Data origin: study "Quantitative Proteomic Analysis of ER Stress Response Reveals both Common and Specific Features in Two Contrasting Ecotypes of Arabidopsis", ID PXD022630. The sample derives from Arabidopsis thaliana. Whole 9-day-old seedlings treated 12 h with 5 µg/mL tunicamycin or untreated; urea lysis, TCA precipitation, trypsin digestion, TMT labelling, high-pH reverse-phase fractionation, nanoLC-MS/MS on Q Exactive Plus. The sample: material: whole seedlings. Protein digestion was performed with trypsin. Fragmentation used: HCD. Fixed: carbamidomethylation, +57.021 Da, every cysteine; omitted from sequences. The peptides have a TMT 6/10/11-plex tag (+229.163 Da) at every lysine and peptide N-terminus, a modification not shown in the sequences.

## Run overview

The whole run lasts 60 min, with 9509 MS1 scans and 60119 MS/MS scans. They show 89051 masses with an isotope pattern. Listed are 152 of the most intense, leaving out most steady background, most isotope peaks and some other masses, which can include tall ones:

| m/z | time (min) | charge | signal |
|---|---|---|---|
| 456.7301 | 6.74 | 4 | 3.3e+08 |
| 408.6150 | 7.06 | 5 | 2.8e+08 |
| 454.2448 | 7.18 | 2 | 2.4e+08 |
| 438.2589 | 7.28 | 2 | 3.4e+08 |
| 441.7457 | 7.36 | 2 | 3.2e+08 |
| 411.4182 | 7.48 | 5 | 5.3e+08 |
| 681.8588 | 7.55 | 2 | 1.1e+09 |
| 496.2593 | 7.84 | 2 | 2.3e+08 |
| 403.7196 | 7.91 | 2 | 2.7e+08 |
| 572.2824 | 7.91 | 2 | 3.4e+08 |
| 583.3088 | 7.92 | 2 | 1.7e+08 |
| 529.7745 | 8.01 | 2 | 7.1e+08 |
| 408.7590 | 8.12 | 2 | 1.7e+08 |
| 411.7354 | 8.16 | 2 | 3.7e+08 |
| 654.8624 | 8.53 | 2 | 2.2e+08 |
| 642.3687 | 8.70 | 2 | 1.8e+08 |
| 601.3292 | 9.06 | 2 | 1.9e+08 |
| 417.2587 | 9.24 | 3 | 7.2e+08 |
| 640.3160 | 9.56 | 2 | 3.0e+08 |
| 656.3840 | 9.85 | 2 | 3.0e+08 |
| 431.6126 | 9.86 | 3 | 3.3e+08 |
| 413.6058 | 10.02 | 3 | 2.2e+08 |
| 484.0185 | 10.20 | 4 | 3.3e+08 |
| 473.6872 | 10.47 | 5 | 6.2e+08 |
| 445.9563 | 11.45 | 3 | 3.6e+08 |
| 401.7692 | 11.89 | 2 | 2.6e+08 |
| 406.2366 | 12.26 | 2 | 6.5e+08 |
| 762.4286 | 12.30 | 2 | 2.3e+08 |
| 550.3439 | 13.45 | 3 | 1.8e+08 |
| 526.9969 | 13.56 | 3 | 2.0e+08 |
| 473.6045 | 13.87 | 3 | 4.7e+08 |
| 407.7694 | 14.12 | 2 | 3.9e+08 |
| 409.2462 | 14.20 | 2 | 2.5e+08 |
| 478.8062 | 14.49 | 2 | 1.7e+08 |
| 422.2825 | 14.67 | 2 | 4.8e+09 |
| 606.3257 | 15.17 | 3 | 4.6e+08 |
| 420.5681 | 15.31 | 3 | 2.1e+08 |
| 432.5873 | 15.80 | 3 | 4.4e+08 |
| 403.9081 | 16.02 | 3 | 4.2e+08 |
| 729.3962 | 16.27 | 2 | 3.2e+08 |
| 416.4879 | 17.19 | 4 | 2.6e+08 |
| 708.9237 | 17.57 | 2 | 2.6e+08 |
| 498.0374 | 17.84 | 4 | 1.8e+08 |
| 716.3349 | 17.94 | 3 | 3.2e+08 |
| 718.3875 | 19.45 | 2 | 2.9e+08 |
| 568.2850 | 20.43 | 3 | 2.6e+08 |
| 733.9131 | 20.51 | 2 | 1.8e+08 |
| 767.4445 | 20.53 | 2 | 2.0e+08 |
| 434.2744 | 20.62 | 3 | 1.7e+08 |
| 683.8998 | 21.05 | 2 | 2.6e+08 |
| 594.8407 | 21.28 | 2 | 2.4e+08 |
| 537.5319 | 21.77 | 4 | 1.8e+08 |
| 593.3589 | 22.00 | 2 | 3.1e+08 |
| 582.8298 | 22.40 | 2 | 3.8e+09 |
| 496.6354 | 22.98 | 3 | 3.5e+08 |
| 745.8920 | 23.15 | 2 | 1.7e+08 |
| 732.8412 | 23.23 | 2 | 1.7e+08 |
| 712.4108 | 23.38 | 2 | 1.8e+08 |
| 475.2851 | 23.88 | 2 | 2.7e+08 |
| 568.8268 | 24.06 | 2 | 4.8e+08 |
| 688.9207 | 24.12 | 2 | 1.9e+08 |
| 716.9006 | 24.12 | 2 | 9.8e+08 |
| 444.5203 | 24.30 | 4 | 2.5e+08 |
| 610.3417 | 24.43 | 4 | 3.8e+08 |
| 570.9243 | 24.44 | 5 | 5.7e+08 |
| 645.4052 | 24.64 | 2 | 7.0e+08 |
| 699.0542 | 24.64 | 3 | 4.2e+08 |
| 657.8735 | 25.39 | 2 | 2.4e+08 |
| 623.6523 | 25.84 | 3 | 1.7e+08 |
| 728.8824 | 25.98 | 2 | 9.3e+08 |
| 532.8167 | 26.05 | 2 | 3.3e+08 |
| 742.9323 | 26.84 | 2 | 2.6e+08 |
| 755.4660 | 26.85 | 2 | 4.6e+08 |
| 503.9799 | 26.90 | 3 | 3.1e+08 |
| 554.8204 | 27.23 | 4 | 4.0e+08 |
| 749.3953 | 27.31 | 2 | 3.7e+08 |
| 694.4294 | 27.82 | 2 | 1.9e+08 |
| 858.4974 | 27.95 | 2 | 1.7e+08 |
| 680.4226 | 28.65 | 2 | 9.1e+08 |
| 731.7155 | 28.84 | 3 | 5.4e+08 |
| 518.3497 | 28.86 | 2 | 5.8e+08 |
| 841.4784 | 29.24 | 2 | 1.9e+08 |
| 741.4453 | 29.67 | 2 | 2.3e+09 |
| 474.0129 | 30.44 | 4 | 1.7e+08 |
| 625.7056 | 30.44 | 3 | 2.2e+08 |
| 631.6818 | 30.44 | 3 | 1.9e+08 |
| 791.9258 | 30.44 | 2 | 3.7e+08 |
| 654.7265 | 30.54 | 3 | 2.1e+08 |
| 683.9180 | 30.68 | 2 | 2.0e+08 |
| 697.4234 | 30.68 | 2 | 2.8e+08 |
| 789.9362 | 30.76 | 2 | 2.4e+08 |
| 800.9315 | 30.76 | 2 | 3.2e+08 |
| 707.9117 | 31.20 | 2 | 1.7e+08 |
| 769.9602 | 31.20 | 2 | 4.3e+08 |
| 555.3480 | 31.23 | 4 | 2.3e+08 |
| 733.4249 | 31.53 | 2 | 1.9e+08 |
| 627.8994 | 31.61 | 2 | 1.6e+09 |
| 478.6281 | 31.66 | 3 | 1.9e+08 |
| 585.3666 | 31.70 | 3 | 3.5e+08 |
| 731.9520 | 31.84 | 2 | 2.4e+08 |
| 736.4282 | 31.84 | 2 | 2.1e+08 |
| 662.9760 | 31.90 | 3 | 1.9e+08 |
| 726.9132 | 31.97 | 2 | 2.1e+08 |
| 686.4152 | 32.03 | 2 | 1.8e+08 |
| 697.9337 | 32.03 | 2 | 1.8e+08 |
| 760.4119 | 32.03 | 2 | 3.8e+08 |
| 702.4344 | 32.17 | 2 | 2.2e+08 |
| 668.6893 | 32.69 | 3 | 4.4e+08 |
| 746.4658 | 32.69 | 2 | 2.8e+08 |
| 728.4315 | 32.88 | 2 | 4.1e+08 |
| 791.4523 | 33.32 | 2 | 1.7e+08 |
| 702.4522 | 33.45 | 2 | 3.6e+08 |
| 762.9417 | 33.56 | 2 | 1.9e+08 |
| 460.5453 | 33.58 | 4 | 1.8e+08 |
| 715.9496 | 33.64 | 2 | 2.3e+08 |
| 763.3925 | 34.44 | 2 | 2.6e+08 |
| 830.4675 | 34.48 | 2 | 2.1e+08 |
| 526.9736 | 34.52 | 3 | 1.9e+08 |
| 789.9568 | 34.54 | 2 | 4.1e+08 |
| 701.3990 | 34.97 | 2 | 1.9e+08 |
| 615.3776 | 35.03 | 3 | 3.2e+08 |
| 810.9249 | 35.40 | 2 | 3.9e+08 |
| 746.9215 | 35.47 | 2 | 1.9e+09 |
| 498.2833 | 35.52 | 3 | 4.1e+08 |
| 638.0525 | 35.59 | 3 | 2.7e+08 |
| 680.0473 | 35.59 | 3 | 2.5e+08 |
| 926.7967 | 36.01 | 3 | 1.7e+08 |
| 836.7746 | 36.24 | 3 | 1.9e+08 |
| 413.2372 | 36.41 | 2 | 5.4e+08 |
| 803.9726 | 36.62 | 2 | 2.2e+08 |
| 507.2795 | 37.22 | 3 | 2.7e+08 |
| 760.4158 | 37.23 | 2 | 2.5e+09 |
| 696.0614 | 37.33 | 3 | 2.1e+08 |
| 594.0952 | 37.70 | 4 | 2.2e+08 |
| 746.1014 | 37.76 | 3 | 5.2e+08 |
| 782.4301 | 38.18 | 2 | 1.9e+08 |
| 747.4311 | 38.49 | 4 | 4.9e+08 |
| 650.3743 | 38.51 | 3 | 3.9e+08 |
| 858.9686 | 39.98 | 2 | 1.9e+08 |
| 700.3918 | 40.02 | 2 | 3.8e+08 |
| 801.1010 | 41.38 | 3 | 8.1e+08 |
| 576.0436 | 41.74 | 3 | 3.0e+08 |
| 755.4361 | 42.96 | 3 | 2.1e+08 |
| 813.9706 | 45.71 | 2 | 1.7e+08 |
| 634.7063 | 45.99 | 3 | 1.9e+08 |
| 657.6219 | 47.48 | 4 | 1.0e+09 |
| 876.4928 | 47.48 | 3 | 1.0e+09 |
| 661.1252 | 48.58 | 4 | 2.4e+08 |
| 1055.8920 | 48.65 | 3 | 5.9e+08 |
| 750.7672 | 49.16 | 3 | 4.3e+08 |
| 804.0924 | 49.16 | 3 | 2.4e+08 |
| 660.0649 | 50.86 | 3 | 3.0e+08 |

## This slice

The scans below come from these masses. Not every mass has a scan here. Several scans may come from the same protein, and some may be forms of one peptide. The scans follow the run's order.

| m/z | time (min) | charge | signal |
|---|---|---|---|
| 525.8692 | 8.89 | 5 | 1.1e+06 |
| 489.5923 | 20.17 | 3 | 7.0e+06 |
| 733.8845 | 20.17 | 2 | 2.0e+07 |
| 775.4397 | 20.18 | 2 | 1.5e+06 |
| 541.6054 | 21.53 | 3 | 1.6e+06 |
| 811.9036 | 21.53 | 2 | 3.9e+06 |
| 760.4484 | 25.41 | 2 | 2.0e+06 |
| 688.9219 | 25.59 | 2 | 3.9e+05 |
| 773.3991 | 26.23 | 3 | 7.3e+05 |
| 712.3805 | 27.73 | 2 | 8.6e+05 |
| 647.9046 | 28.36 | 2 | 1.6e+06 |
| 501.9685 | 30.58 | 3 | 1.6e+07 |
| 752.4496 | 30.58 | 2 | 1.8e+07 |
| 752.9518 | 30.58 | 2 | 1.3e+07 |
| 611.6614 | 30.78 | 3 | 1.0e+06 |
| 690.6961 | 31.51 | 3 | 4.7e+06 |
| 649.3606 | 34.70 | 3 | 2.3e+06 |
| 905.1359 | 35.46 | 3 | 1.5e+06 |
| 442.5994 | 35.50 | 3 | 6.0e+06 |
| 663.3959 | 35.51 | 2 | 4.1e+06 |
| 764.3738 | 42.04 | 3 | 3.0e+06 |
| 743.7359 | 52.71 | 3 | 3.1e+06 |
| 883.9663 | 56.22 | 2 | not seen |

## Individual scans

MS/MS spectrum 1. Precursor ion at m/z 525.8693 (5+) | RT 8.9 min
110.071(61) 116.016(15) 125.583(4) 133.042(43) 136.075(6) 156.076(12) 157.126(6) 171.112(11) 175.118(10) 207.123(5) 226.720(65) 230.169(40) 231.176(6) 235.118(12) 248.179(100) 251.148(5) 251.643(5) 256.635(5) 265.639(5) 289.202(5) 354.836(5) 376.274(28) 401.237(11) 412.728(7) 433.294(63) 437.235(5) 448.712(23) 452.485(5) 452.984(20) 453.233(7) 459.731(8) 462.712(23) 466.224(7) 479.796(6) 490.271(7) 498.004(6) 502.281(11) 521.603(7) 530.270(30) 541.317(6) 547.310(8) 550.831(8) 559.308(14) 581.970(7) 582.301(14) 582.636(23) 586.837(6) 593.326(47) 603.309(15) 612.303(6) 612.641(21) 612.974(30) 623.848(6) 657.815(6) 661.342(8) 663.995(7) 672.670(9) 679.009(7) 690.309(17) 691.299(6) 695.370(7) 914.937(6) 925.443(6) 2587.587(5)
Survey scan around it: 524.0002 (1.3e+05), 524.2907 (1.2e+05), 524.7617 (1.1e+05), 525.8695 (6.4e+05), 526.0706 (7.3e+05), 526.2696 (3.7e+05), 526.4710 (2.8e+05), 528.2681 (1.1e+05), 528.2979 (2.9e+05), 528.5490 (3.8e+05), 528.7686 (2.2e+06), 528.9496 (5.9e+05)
Putative peptide: no peptide assigned

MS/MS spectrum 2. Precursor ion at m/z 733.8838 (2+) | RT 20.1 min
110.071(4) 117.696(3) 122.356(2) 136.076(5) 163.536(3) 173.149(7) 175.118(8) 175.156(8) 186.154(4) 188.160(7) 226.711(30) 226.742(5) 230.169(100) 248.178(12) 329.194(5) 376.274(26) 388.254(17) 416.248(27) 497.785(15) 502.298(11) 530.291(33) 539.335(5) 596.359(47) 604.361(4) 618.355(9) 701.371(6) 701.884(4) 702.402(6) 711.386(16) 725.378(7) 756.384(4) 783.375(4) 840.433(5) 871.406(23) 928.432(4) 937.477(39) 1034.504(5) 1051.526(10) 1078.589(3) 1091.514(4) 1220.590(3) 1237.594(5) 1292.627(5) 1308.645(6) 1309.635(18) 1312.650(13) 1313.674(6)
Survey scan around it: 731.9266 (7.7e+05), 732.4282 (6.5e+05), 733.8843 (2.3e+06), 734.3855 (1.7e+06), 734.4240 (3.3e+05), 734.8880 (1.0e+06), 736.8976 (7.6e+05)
Putative peptide: WNPEDGYK
P(correct): 99%
Could also be: none in contention
Peaks accounted for: 376.274 (y1), 539.335 (y2), 596.359 (y3), 711.386 (y4), 840.433 (y5), 937.477 (y6), 1051.526 (y7), 416.248 (b1), 530.291 (b2), 756.384 (b4), 871.406 (b5), 928.432 (b6), 1034.504 (y7-17), 388.254 (a1), 502.298 (a2), 725.378 (precursor-17^2+), 136.076 (imm(Y)), 230.169 (intact tag)

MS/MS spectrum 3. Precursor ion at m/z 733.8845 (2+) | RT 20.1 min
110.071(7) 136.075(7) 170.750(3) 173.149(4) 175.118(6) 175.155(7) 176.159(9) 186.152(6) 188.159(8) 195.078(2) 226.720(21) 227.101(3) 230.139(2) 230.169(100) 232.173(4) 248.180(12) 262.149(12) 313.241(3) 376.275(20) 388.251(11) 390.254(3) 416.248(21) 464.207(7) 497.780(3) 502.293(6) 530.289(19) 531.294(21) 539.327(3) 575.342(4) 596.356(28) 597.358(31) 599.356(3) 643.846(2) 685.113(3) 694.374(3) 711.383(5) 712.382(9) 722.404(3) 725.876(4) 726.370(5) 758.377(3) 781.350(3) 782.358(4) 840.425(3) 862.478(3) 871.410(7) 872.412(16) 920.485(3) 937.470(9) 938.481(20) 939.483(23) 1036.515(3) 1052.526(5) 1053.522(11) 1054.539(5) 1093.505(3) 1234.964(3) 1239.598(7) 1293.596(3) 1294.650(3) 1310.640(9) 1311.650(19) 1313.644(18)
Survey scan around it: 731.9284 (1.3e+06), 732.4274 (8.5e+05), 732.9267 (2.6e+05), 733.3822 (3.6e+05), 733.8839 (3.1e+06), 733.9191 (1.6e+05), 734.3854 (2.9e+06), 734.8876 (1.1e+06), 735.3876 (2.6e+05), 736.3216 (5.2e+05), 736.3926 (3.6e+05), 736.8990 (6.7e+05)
Same precursor as scan 2 and at about the same time. Shared peaks include that scan's b1, b2, b5, y1, y3, y4, y5 and y6.
Putative peptide: WNPEDGYK
P(correct): 99%
Could also be: none in contention
Peaks accounted for: 376.275 (y1), 596.356 (y3), 711.383 (y4), 840.425 (y5), 937.470 (y6), 416.248 (b1), 530.289 (b2), 871.410 (b5), 388.251 (a1), 502.293 (a2), 136.075 (imm(Y)), 230.169 (intact tag)

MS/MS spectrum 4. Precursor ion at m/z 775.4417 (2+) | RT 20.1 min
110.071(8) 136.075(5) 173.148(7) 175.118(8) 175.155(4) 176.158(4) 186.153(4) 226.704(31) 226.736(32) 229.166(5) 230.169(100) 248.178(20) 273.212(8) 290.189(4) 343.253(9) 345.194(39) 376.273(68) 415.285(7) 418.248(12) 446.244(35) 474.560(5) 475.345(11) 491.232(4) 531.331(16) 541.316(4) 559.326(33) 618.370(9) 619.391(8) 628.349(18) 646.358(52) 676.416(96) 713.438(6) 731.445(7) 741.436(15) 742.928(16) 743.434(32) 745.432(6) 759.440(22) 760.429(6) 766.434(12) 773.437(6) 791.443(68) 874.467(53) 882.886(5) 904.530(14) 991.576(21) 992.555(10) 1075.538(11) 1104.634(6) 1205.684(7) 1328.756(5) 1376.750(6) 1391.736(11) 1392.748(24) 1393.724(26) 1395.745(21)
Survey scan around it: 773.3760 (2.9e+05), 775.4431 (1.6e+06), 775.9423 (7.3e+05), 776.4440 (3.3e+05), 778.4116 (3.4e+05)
Putative peptide: DTISIN[Deamidated]GGSVK
P(correct): 99%
Could also be: none in contention
Peaks accounted for: 376.273 (y1), 475.345 (y2), 619.391 (y4), 676.416 (y5), 791.443 (y6), 904.530 (y7), 1104.634 (y9), 1205.684 (y10), 345.194 (b1), 446.244 (b2), 559.326 (b3), 646.358 (b4), 759.440 (b5), 874.467 (b6), 1075.538 (b9), 773.437 (y6-18), 541.316 (b3-18), 628.349 (b4-18), 741.436 (b5-18), 418.248 (a2), 531.331 (a3), 618.370 (a4), 731.445 (a5), 766.434 (precursor-18^2+), 230.169 (intact tag)

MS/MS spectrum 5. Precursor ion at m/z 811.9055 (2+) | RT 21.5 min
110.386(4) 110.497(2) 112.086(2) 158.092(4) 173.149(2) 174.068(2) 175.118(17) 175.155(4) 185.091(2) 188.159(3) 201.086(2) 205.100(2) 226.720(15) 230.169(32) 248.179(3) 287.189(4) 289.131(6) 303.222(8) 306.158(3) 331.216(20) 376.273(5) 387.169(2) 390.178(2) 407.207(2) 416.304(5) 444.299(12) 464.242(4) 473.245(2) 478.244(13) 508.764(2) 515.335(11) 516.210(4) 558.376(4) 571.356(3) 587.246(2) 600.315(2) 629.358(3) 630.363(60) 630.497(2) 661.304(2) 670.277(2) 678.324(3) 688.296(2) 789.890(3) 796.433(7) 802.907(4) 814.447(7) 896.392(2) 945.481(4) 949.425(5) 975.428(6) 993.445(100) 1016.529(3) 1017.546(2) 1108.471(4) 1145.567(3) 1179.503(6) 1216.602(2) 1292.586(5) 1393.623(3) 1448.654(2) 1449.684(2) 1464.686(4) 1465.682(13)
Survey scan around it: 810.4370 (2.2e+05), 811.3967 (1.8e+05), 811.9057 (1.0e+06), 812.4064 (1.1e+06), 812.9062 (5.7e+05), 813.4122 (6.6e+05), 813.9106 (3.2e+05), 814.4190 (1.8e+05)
Putative peptide: TLADPSMAEATMR
P(correct): 99%
Could also be: none in contention
Peaks accounted for: 175.118 (y1), 306.158 (y2), 407.207 (y3), 478.244 (y4), 678.324 (y6), 896.392 (y8), 993.445 (y9), 1108.471 (y10), 1179.503 (y11), 1292.586 (y12), 331.216 (b1), 444.299 (b2), 515.335 (b3), 630.363 (b4), 814.447 (b6), 945.481 (b7), 1016.529 (b8), 1145.567 (b9), 1216.602 (b10), 158.092 (y1-17), 289.131 (y2-17), 390.178 (y3-17), 975.428 (y9-18), 796.433 (b6-18), 303.222 (a1), 416.304 (a2), 802.907 (precursor-18^2+), 185.091 (int PS), 201.086 (int AE), 387.169 (int PSMA), 516.210 (int PSMAE), 587.246 (int PSMAEA), 112.086 (imm(R-17)), 230.169 (intact tag), 1017.546 (b8 M+1)

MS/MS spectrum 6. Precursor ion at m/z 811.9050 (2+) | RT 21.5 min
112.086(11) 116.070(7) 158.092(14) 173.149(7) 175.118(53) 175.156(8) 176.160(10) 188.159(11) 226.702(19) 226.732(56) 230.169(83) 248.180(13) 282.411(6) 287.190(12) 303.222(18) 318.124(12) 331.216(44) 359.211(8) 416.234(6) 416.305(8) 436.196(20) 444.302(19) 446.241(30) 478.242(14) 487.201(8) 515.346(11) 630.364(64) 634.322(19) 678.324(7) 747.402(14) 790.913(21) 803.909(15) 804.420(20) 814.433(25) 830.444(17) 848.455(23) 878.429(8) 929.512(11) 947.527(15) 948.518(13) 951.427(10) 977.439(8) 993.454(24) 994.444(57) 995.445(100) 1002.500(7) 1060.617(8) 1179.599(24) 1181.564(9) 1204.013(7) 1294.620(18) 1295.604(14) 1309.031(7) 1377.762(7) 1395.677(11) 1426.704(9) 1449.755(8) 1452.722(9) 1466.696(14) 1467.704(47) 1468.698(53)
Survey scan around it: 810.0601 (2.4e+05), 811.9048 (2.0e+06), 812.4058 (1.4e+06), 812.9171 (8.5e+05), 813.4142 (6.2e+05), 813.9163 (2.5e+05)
Same precursor as scan 5 and at about the same time. The peaks in common include that scan's b2, b3, b4, b6, y1, y4, y6 and y9.
Putative peptide: TLADPSMAEATMR
P(correct): 99%
Could also be: none in contention
Peaks accounted for: 175.118 (y1), 478.242 (y4), 678.324 (y6), 993.454 (y9), 331.216 (b1), 444.302 (b2), 515.346 (b3), 630.364 (b4), 814.433 (b6), 158.092 (y1-17), 303.222 (a1), 416.305 (a2), 112.086 (imm(R-17)), 230.169 (intact tag)

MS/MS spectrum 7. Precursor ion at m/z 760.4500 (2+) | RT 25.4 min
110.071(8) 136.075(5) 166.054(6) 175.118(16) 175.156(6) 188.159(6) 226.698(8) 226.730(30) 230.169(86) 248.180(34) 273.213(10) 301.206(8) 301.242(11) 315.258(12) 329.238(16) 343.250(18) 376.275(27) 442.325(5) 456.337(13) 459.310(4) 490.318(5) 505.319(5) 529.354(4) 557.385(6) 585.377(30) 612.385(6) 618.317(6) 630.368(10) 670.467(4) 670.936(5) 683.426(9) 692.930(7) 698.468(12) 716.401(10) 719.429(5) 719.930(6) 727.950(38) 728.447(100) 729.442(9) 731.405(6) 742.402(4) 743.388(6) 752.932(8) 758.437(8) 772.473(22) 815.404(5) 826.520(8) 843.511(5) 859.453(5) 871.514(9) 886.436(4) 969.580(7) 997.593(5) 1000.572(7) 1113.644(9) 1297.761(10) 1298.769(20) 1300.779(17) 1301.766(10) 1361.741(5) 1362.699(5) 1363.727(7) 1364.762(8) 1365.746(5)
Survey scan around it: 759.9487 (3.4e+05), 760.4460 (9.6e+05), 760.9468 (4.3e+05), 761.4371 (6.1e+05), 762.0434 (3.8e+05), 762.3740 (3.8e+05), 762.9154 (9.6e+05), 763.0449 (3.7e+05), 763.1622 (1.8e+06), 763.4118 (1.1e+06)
Putative peptide: LLEIQGNM[Oxidation]K
P(correct): 99%
Could also be: none in contention
Peaks accounted for: 376.275 (y1), 343.250 (b1), 456.337 (b2), 585.377 (b3), 698.468 (b4), 826.520 (b5), 997.593 (b7), 459.310 (y2-64), 630.368 (y4-64), 758.437 (y5-64), 871.514 (y6-64), 1000.572 (y7-64), 1113.644 (y8-64), 315.258 (a1), 557.385 (a3), 670.467 (a4), 969.580 (a7), 728.447 (precursor-64^2+), 230.169 (intact tag)

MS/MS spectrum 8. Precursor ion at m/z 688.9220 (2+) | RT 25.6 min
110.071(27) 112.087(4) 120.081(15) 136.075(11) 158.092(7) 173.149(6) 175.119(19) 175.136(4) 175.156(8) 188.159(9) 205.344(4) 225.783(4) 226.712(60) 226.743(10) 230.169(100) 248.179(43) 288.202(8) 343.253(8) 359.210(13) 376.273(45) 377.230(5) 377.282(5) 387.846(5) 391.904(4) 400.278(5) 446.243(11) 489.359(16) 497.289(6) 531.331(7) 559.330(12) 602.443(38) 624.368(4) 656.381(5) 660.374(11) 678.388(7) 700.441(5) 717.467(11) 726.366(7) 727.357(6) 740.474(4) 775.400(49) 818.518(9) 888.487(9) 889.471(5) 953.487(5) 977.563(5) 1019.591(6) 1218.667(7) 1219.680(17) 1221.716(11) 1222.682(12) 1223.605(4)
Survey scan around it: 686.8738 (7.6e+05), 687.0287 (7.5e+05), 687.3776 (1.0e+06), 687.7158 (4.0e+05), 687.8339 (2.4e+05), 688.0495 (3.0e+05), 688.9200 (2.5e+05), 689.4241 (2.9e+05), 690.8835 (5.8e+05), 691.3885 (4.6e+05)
Putative peptide: ESITN[Deamidated]IIK
P(correct): 99%
Could also be: none in contention
Peaks accounted for: 376.273 (y1), 489.359 (y2), 602.443 (y3), 717.467 (y4), 818.518 (y5), 359.210 (b1), 446.243 (b2), 559.330 (b3), 660.374 (b4), 775.400 (b5), 888.487 (b6), 700.441 (y4-17), 531.331 (a3), 230.169 (intact tag), 377.282 (y1 M+1)

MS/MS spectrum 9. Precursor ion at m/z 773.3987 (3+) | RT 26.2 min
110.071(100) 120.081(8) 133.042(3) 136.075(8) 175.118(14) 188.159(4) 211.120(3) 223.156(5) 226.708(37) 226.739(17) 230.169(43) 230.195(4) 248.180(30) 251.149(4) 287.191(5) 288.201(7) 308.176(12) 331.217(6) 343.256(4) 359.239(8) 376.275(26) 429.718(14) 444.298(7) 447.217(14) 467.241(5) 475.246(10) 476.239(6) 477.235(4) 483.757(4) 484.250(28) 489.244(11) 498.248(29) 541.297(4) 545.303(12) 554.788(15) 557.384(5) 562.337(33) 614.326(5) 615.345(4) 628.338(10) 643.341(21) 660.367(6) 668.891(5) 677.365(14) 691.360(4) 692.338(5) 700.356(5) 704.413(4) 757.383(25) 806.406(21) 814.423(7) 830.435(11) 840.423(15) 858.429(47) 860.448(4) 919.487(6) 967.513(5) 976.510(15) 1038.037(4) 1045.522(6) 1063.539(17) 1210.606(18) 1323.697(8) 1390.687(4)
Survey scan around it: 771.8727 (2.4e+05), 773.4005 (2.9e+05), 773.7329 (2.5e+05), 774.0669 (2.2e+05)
Putative peptide: GCPVNTHLFSGIEDGEK
P(correct): 99%
Could also be: none in contention
Peaks accounted for: 376.275 (y1), 562.337 (y3), 677.365 (y4), 806.406 (y5), 919.487 (y6), 976.510 (y7), 1063.539 (y8), 1210.606 (y9), 1323.697 (y10), 287.191 (b1), 447.217 (b2), 643.341 (b4), 757.383 (b5), 858.429 (b6), 498.248 (b7^2+), 554.788 (b8^2+), 700.356 (b11^2+), 545.303 (y3-17), 1045.522 (y8-18), 840.423 (b6-18), 489.244 (b7-18^2+), 615.345 (a4), 830.435 (a6), 223.156 (int HL-28), 251.149 (int HL), 110.071 (imm(H)), 120.081 (imm(F)), 133.042 (imm(C(cam))), 230.169 (intact tag)

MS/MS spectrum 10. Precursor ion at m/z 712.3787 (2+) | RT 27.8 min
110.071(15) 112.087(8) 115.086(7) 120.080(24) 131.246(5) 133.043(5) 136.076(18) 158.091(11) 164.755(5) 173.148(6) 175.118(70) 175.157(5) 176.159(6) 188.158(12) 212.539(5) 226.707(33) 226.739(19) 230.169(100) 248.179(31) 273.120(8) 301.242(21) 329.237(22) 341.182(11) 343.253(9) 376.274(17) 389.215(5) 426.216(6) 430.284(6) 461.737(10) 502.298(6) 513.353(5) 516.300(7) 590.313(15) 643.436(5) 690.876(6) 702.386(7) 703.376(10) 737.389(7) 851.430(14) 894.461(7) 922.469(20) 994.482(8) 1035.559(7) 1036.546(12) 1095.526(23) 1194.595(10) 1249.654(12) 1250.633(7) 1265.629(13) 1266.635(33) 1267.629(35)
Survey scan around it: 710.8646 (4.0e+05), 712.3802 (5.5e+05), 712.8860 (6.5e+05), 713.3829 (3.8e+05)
Putative peptide: VTCFNALVDR
P(correct): 99%
Could also be: none in contention
Peaks accounted for: 175.118 (y1), 389.215 (y3), 502.298 (y4), 994.482 (y8), 1095.526 (y9), 329.237 (b1), 430.284 (b2), 590.313 (b3), 737.389 (b4), 851.430 (b5), 922.469 (b6), 1035.559 (b7), 1249.654 (b9), 158.091 (y1-17), 273.120 (y2-17), 301.242 (a1), 894.461 (a6), 703.376 (precursor-18^2+), 112.087 (imm(R-17)), 120.080 (imm(F)), 133.043 (imm(C(cam))), 230.169 (intact tag)

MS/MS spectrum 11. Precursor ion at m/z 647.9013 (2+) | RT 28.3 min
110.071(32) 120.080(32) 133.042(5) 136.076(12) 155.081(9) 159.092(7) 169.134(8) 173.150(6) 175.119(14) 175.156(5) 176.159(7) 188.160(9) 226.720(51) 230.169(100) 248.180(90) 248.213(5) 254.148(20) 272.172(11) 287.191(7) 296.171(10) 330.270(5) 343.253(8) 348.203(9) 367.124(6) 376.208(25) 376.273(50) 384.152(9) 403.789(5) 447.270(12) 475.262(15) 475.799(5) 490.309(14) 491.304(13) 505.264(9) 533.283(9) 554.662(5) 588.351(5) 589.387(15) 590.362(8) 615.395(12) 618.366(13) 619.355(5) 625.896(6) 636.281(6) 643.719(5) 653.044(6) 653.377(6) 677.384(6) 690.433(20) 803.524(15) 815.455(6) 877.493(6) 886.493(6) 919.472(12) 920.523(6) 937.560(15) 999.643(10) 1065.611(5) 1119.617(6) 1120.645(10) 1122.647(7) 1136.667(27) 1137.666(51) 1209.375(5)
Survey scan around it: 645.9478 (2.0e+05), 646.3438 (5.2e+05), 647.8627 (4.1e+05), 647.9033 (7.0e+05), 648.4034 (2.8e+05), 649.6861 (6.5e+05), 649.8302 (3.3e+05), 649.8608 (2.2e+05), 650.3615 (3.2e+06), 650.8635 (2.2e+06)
Putative peptide: not identified

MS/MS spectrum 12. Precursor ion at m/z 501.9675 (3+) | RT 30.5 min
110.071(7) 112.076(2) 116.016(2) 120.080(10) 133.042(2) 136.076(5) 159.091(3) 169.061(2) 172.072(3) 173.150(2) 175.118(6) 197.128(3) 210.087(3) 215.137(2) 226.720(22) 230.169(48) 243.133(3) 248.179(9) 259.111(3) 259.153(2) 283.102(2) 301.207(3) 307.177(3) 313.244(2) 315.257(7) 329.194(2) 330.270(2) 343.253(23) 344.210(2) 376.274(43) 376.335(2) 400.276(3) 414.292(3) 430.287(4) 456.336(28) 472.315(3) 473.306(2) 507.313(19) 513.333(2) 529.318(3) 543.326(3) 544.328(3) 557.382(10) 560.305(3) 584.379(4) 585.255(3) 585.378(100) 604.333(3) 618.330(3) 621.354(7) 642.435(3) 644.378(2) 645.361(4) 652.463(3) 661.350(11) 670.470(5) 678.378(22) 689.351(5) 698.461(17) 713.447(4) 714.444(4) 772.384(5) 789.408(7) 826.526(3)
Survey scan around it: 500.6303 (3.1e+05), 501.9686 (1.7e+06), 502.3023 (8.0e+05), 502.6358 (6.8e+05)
Against scan 7, the neutral mass is about 16.00 Da lighter. The peaks in common include scan 7's b1, b2, b3, b4, b5 and y1.
Putative peptide: LLEIQGNMK
P(correct): 99%
Could also be: none in contention
Peaks accounted for: 376.274 (y1), 507.313 (y2), 621.354 (y3), 678.378 (y4), 307.177 (y6^3+), 343.253 (b1), 456.336 (b2), 585.378 (b3), 698.461 (b4), 826.526 (b5), 604.333 (y3-17), 661.350 (y4-17), 789.408 (y5-17), 315.257 (a1), 557.382 (a3), 670.470 (a4), 172.072 (int GN), 215.137 (int LE-28), 243.133 (int LE), 230.169 (intact tag)

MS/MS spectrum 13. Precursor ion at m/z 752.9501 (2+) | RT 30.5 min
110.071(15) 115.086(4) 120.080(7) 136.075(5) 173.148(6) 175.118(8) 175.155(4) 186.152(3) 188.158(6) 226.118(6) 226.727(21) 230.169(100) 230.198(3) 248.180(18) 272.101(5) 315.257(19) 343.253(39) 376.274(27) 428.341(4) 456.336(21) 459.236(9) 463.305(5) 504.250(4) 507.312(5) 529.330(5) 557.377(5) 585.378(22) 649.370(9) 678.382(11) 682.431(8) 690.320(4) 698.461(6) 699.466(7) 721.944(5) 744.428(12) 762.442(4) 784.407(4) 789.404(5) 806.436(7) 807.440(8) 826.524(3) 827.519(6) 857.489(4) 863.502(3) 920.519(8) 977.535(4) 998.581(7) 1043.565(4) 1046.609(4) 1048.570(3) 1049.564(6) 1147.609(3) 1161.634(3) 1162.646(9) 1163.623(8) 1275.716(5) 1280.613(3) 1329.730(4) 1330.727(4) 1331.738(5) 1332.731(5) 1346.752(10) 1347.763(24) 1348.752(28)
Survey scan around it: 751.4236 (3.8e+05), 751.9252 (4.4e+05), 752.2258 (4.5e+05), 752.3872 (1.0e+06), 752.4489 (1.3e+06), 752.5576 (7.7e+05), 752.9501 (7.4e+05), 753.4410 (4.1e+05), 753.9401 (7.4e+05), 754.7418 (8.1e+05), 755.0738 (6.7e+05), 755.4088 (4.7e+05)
Putative peptide: LLEIQGNMK isolated at M+1
P(correct): 99%
Could also be: none in contention
Peaks accounted for: 376.274 (y1), 507.312 (y2), 678.382 (y4), 806.436 (y5), 1048.570 (y7), 1161.634 (y8), 343.253 (b1), 456.336 (b2), 585.378 (b3), 698.461 (b4), 826.524 (b5), 789.404 (y5-17), 315.257 (a1), 428.341 (a2), 230.169 (intact tag), 699.466 (b4 M+1), 807.440 (y5 M+1), 827.519 (b5 M+1), 1049.564 (y7 M+1), 1162.646 (y8 M+1)

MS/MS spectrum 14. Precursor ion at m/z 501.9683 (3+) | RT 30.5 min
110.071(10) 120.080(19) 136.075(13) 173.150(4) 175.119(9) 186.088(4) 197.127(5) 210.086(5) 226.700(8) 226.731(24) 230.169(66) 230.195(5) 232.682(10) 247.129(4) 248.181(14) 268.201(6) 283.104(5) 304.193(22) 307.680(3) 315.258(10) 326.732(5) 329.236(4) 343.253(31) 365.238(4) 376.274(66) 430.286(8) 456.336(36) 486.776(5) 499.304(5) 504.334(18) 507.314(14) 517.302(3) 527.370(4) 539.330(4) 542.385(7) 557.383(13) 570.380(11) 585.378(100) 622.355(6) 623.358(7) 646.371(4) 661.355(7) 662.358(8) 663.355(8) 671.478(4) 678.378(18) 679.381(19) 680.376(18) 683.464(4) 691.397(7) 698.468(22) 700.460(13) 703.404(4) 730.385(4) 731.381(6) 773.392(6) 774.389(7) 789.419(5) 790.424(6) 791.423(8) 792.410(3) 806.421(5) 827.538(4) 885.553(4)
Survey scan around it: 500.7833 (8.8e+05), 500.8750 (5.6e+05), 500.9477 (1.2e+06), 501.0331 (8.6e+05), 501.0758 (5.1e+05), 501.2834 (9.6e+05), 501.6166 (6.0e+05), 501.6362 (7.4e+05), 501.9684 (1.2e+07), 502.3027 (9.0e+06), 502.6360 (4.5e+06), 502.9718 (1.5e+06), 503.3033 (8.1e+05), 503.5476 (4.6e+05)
Same precursor as scan 12 and at about the same time. Shared peaks include that scan's b1, b2, b3, b4, y1, y2 and y4.
Putative peptide: LLEIQGNMK
P(correct): 99%
Could also be: none in contention
Peaks accounted for: 376.274 (y1), 507.314 (y2), 678.378 (y4), 343.253 (b1), 456.336 (b2), 585.378 (b3), 698.468 (b4), 661.355 (y4-17), 315.258 (a1), 557.383 (a3), 186.088 (int QG), 230.169 (intact tag)

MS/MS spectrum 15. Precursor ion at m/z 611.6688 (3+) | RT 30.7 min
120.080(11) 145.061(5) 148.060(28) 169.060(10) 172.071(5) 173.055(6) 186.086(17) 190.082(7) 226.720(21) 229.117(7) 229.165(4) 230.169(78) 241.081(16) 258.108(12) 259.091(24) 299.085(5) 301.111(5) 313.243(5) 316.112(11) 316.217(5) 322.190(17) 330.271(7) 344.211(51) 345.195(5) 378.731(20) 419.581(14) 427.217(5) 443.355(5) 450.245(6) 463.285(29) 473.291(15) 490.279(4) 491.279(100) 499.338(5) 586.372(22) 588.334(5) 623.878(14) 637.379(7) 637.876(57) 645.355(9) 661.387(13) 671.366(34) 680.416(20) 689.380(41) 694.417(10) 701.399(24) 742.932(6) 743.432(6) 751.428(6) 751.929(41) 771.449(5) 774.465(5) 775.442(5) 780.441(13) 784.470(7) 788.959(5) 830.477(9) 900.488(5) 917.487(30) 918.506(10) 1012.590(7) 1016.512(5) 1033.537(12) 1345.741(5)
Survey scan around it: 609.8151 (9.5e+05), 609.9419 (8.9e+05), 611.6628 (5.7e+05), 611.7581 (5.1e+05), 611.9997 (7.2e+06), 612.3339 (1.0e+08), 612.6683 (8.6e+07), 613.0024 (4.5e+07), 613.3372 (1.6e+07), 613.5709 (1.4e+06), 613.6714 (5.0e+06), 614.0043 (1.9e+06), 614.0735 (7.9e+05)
Putative peptide: DRTSGRIEIAACVR
P(correct): 55%
Could also be: none in contention
Peaks accounted for: 345.195 (b1), 689.380 (b4), 780.441 (b12^2+), 671.366 (b4-18), 473.291 (a2), 661.387 (a4), 230.169 (intact tag)

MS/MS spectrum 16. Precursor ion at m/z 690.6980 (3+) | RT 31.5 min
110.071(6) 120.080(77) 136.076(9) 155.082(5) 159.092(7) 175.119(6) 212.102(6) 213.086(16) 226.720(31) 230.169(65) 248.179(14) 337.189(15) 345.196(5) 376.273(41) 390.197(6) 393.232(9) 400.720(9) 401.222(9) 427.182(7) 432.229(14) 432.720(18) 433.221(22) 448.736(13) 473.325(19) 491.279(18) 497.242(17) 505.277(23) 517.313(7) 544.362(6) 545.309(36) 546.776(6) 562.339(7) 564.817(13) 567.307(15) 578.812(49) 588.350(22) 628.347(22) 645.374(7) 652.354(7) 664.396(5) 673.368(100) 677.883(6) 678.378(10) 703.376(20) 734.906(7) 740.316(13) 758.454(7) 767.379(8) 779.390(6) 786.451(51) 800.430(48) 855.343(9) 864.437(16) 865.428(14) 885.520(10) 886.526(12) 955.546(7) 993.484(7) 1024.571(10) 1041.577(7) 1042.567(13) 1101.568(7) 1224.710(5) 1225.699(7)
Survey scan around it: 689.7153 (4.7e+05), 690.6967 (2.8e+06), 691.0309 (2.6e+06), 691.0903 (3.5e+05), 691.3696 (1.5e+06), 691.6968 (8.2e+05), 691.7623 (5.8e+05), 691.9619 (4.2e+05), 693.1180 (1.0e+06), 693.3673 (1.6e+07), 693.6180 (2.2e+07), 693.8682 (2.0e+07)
Putative peptide: DSIQIVSSFPDM[Oxidation]EK
P(correct): 99%
Could also be: none in contention
Peaks accounted for: 376.273 (y1), 652.354 (y3), 767.379 (y4), 864.437 (y5), 432.720 (y5^2+), 345.196 (b1), 432.229 (b2), 545.309 (b3), 673.368 (b4), 786.451 (b5), 885.520 (b6), 588.350 (y3-64), 703.376 (y4-64), 800.430 (y5-64), 400.720 (y5-64^2+), 993.484 (y6-18), 497.242 (y6-18^2+), 1041.577 (b8-18), 1042.567 (b8-17), 517.313 (a3), 645.374 (a4), 758.454 (a5), 213.086 (int PD), 120.080 (imm(F)), 230.169 (intact tag), 401.222 (y5-64^2+ M+1), 865.428 (y5 M+1)

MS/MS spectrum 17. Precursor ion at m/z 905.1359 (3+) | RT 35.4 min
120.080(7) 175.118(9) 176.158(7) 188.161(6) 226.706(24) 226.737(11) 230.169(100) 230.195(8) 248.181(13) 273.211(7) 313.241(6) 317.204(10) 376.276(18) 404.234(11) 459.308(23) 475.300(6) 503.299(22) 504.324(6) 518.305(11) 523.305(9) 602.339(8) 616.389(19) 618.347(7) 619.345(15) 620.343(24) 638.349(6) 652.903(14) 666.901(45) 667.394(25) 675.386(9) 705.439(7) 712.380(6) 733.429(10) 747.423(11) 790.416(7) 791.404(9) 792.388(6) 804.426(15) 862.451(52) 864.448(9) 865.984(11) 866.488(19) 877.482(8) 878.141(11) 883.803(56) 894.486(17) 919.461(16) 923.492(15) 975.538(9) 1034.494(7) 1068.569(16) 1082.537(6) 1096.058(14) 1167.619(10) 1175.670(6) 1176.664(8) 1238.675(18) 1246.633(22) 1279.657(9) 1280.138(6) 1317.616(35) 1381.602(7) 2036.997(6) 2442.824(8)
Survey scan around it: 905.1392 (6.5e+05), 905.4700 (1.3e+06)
Putative peptide: SSVLMDIKPWDDETDM[Oxidation]K
P(correct): 99%
Could also be: none in contention
Peaks accounted for: 376.276 (y1), 523.305 (y2), 638.349 (y3), 1381.602 (y9), 317.204 (b1), 404.234 (b2), 503.299 (b3), 616.389 (b4), 747.423 (b5), 862.451 (b6), 975.538 (b7), 666.901 (b8^2+), 865.984 (b11^2+), 923.492 (b12^2+), 1096.058 (b15^2+), 459.308 (y2-64), 620.343 (y3-18), 675.386 (y4-64), 804.426 (y5-64), 919.461 (y6-64), 1034.494 (y7-64), 1317.616 (y9-64), 475.300 (a3), 883.803 (precursor-64^3+), 230.169 (intact tag), 667.394 (b8^2+ M+1), 866.488 (b11^2+ M+1)

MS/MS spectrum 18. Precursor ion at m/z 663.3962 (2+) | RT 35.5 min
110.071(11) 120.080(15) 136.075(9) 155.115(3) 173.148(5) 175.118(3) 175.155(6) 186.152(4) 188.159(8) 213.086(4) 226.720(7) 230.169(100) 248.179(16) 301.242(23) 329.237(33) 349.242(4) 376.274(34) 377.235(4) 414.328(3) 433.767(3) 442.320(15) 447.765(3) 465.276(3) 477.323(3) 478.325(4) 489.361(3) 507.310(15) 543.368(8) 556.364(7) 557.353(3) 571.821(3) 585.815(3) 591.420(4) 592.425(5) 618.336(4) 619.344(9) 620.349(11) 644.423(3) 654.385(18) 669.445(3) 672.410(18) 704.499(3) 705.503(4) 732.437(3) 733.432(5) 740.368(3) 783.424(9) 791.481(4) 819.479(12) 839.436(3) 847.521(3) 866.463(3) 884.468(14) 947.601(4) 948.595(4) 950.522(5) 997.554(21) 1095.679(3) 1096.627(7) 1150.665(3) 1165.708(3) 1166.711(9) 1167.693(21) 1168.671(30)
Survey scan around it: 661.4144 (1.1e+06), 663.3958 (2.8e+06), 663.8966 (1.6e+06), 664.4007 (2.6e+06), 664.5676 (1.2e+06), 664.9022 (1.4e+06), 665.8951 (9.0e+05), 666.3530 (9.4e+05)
Putative peptide: VLTEFMK
P(correct): 99%
Could also be: none in contention
Peaks accounted for: 376.274 (y1), 507.310 (y2), 654.385 (y3), 783.424 (y4), 884.468 (y5), 997.554 (y6), 329.237 (b1), 442.320 (b2), 543.368 (b3), 672.410 (b4), 819.479 (b5), 950.522 (b6), 866.463 (y5-18), 301.242 (a1), 414.328 (a2), 644.423 (a4), 791.481 (a5), 120.080 (imm(F)), 230.169 (intact tag)

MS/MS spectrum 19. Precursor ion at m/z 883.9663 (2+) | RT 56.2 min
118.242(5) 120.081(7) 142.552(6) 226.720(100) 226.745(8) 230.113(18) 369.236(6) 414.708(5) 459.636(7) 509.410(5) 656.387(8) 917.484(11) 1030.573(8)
Putative peptide: VTPEFNLVFFNPN
P(correct): 90%
Could also be: none in contention
Peaks accounted for: 230.113 (y2), 656.387 (b4), 917.484 (b6), 1030.573 (b7), 120.081 (imm(F))

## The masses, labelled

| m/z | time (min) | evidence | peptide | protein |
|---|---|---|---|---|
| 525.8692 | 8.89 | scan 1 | unknown | - |
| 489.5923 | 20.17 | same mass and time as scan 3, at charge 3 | WNPEDGYK | TIG |
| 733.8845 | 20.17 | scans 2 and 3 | WNPEDGYK | TIG |
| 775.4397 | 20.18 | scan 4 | DTISIN[Deamidated]GGSVK | GB210 |
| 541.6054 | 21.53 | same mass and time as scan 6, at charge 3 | TLADPSMAEATMR | RP1 |
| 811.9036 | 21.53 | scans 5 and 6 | TLADPSMAEATMR | RP1 |
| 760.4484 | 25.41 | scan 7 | LLEIQGNM[Oxidation]K | TIG |
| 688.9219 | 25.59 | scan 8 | ESITN[Deamidated]IIK | TIG |
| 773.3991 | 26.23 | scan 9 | GCPVNTHLFSGIEDGEK | RP1 |
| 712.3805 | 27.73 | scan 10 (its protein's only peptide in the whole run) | VTCFNALVDR | RPA1A (rests on one peptide) |
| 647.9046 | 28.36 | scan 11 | unknown | - |
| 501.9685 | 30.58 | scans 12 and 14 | LLEIQGNMK | TIG |
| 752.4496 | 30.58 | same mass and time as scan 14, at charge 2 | LLEIQGNMK | TIG |
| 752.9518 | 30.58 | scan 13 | LLEIQGNMK isolated at M+1 | TIG |
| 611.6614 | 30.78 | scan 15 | DRTSGRIEIAACVR (uncertain) | GB210, if the peptide is right |
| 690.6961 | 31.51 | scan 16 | DSIQIVSSFPDM[Oxidation]EK | TIG |
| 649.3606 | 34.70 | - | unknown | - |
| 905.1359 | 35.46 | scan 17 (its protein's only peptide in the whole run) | SSVLMDIKPWDDETDM[Oxidation]K | At2g18110 (rests on one peptide) |
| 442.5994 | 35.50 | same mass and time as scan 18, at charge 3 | VLTEFMK | TIG |
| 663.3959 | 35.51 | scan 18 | VLTEFMK | TIG |
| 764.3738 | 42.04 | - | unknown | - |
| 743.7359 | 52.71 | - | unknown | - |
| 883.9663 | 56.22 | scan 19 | VTPEFNLVFFNPN | GB210 |

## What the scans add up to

- Scans 2, 3, 7, 8, 12, 13, 14, 16 and 18: 5 peptides of Trigger factor-like protein TIG, Chloroplastic (TIG, Q8S9L5). These scans cover residues 126-132, 186-199, 221-228, 436-444 and 468-475 of its 547 residues.
- Scans 4 and 19: 2 peptides of Nuclear pore complex protein GP210 (GB210, F4KHD8). These scans cover residues 951-963 and 1394-1404 of its 1923 residues. Scan 15 may belong here too.
- Scans 5, 6 and 9: 2 peptides of Pyruvate, phosphate dikinase regulatory protein 1, chloroplastic (RP1, O49562). These scans cover residues 148-164 and 182-194 of its 403 residues.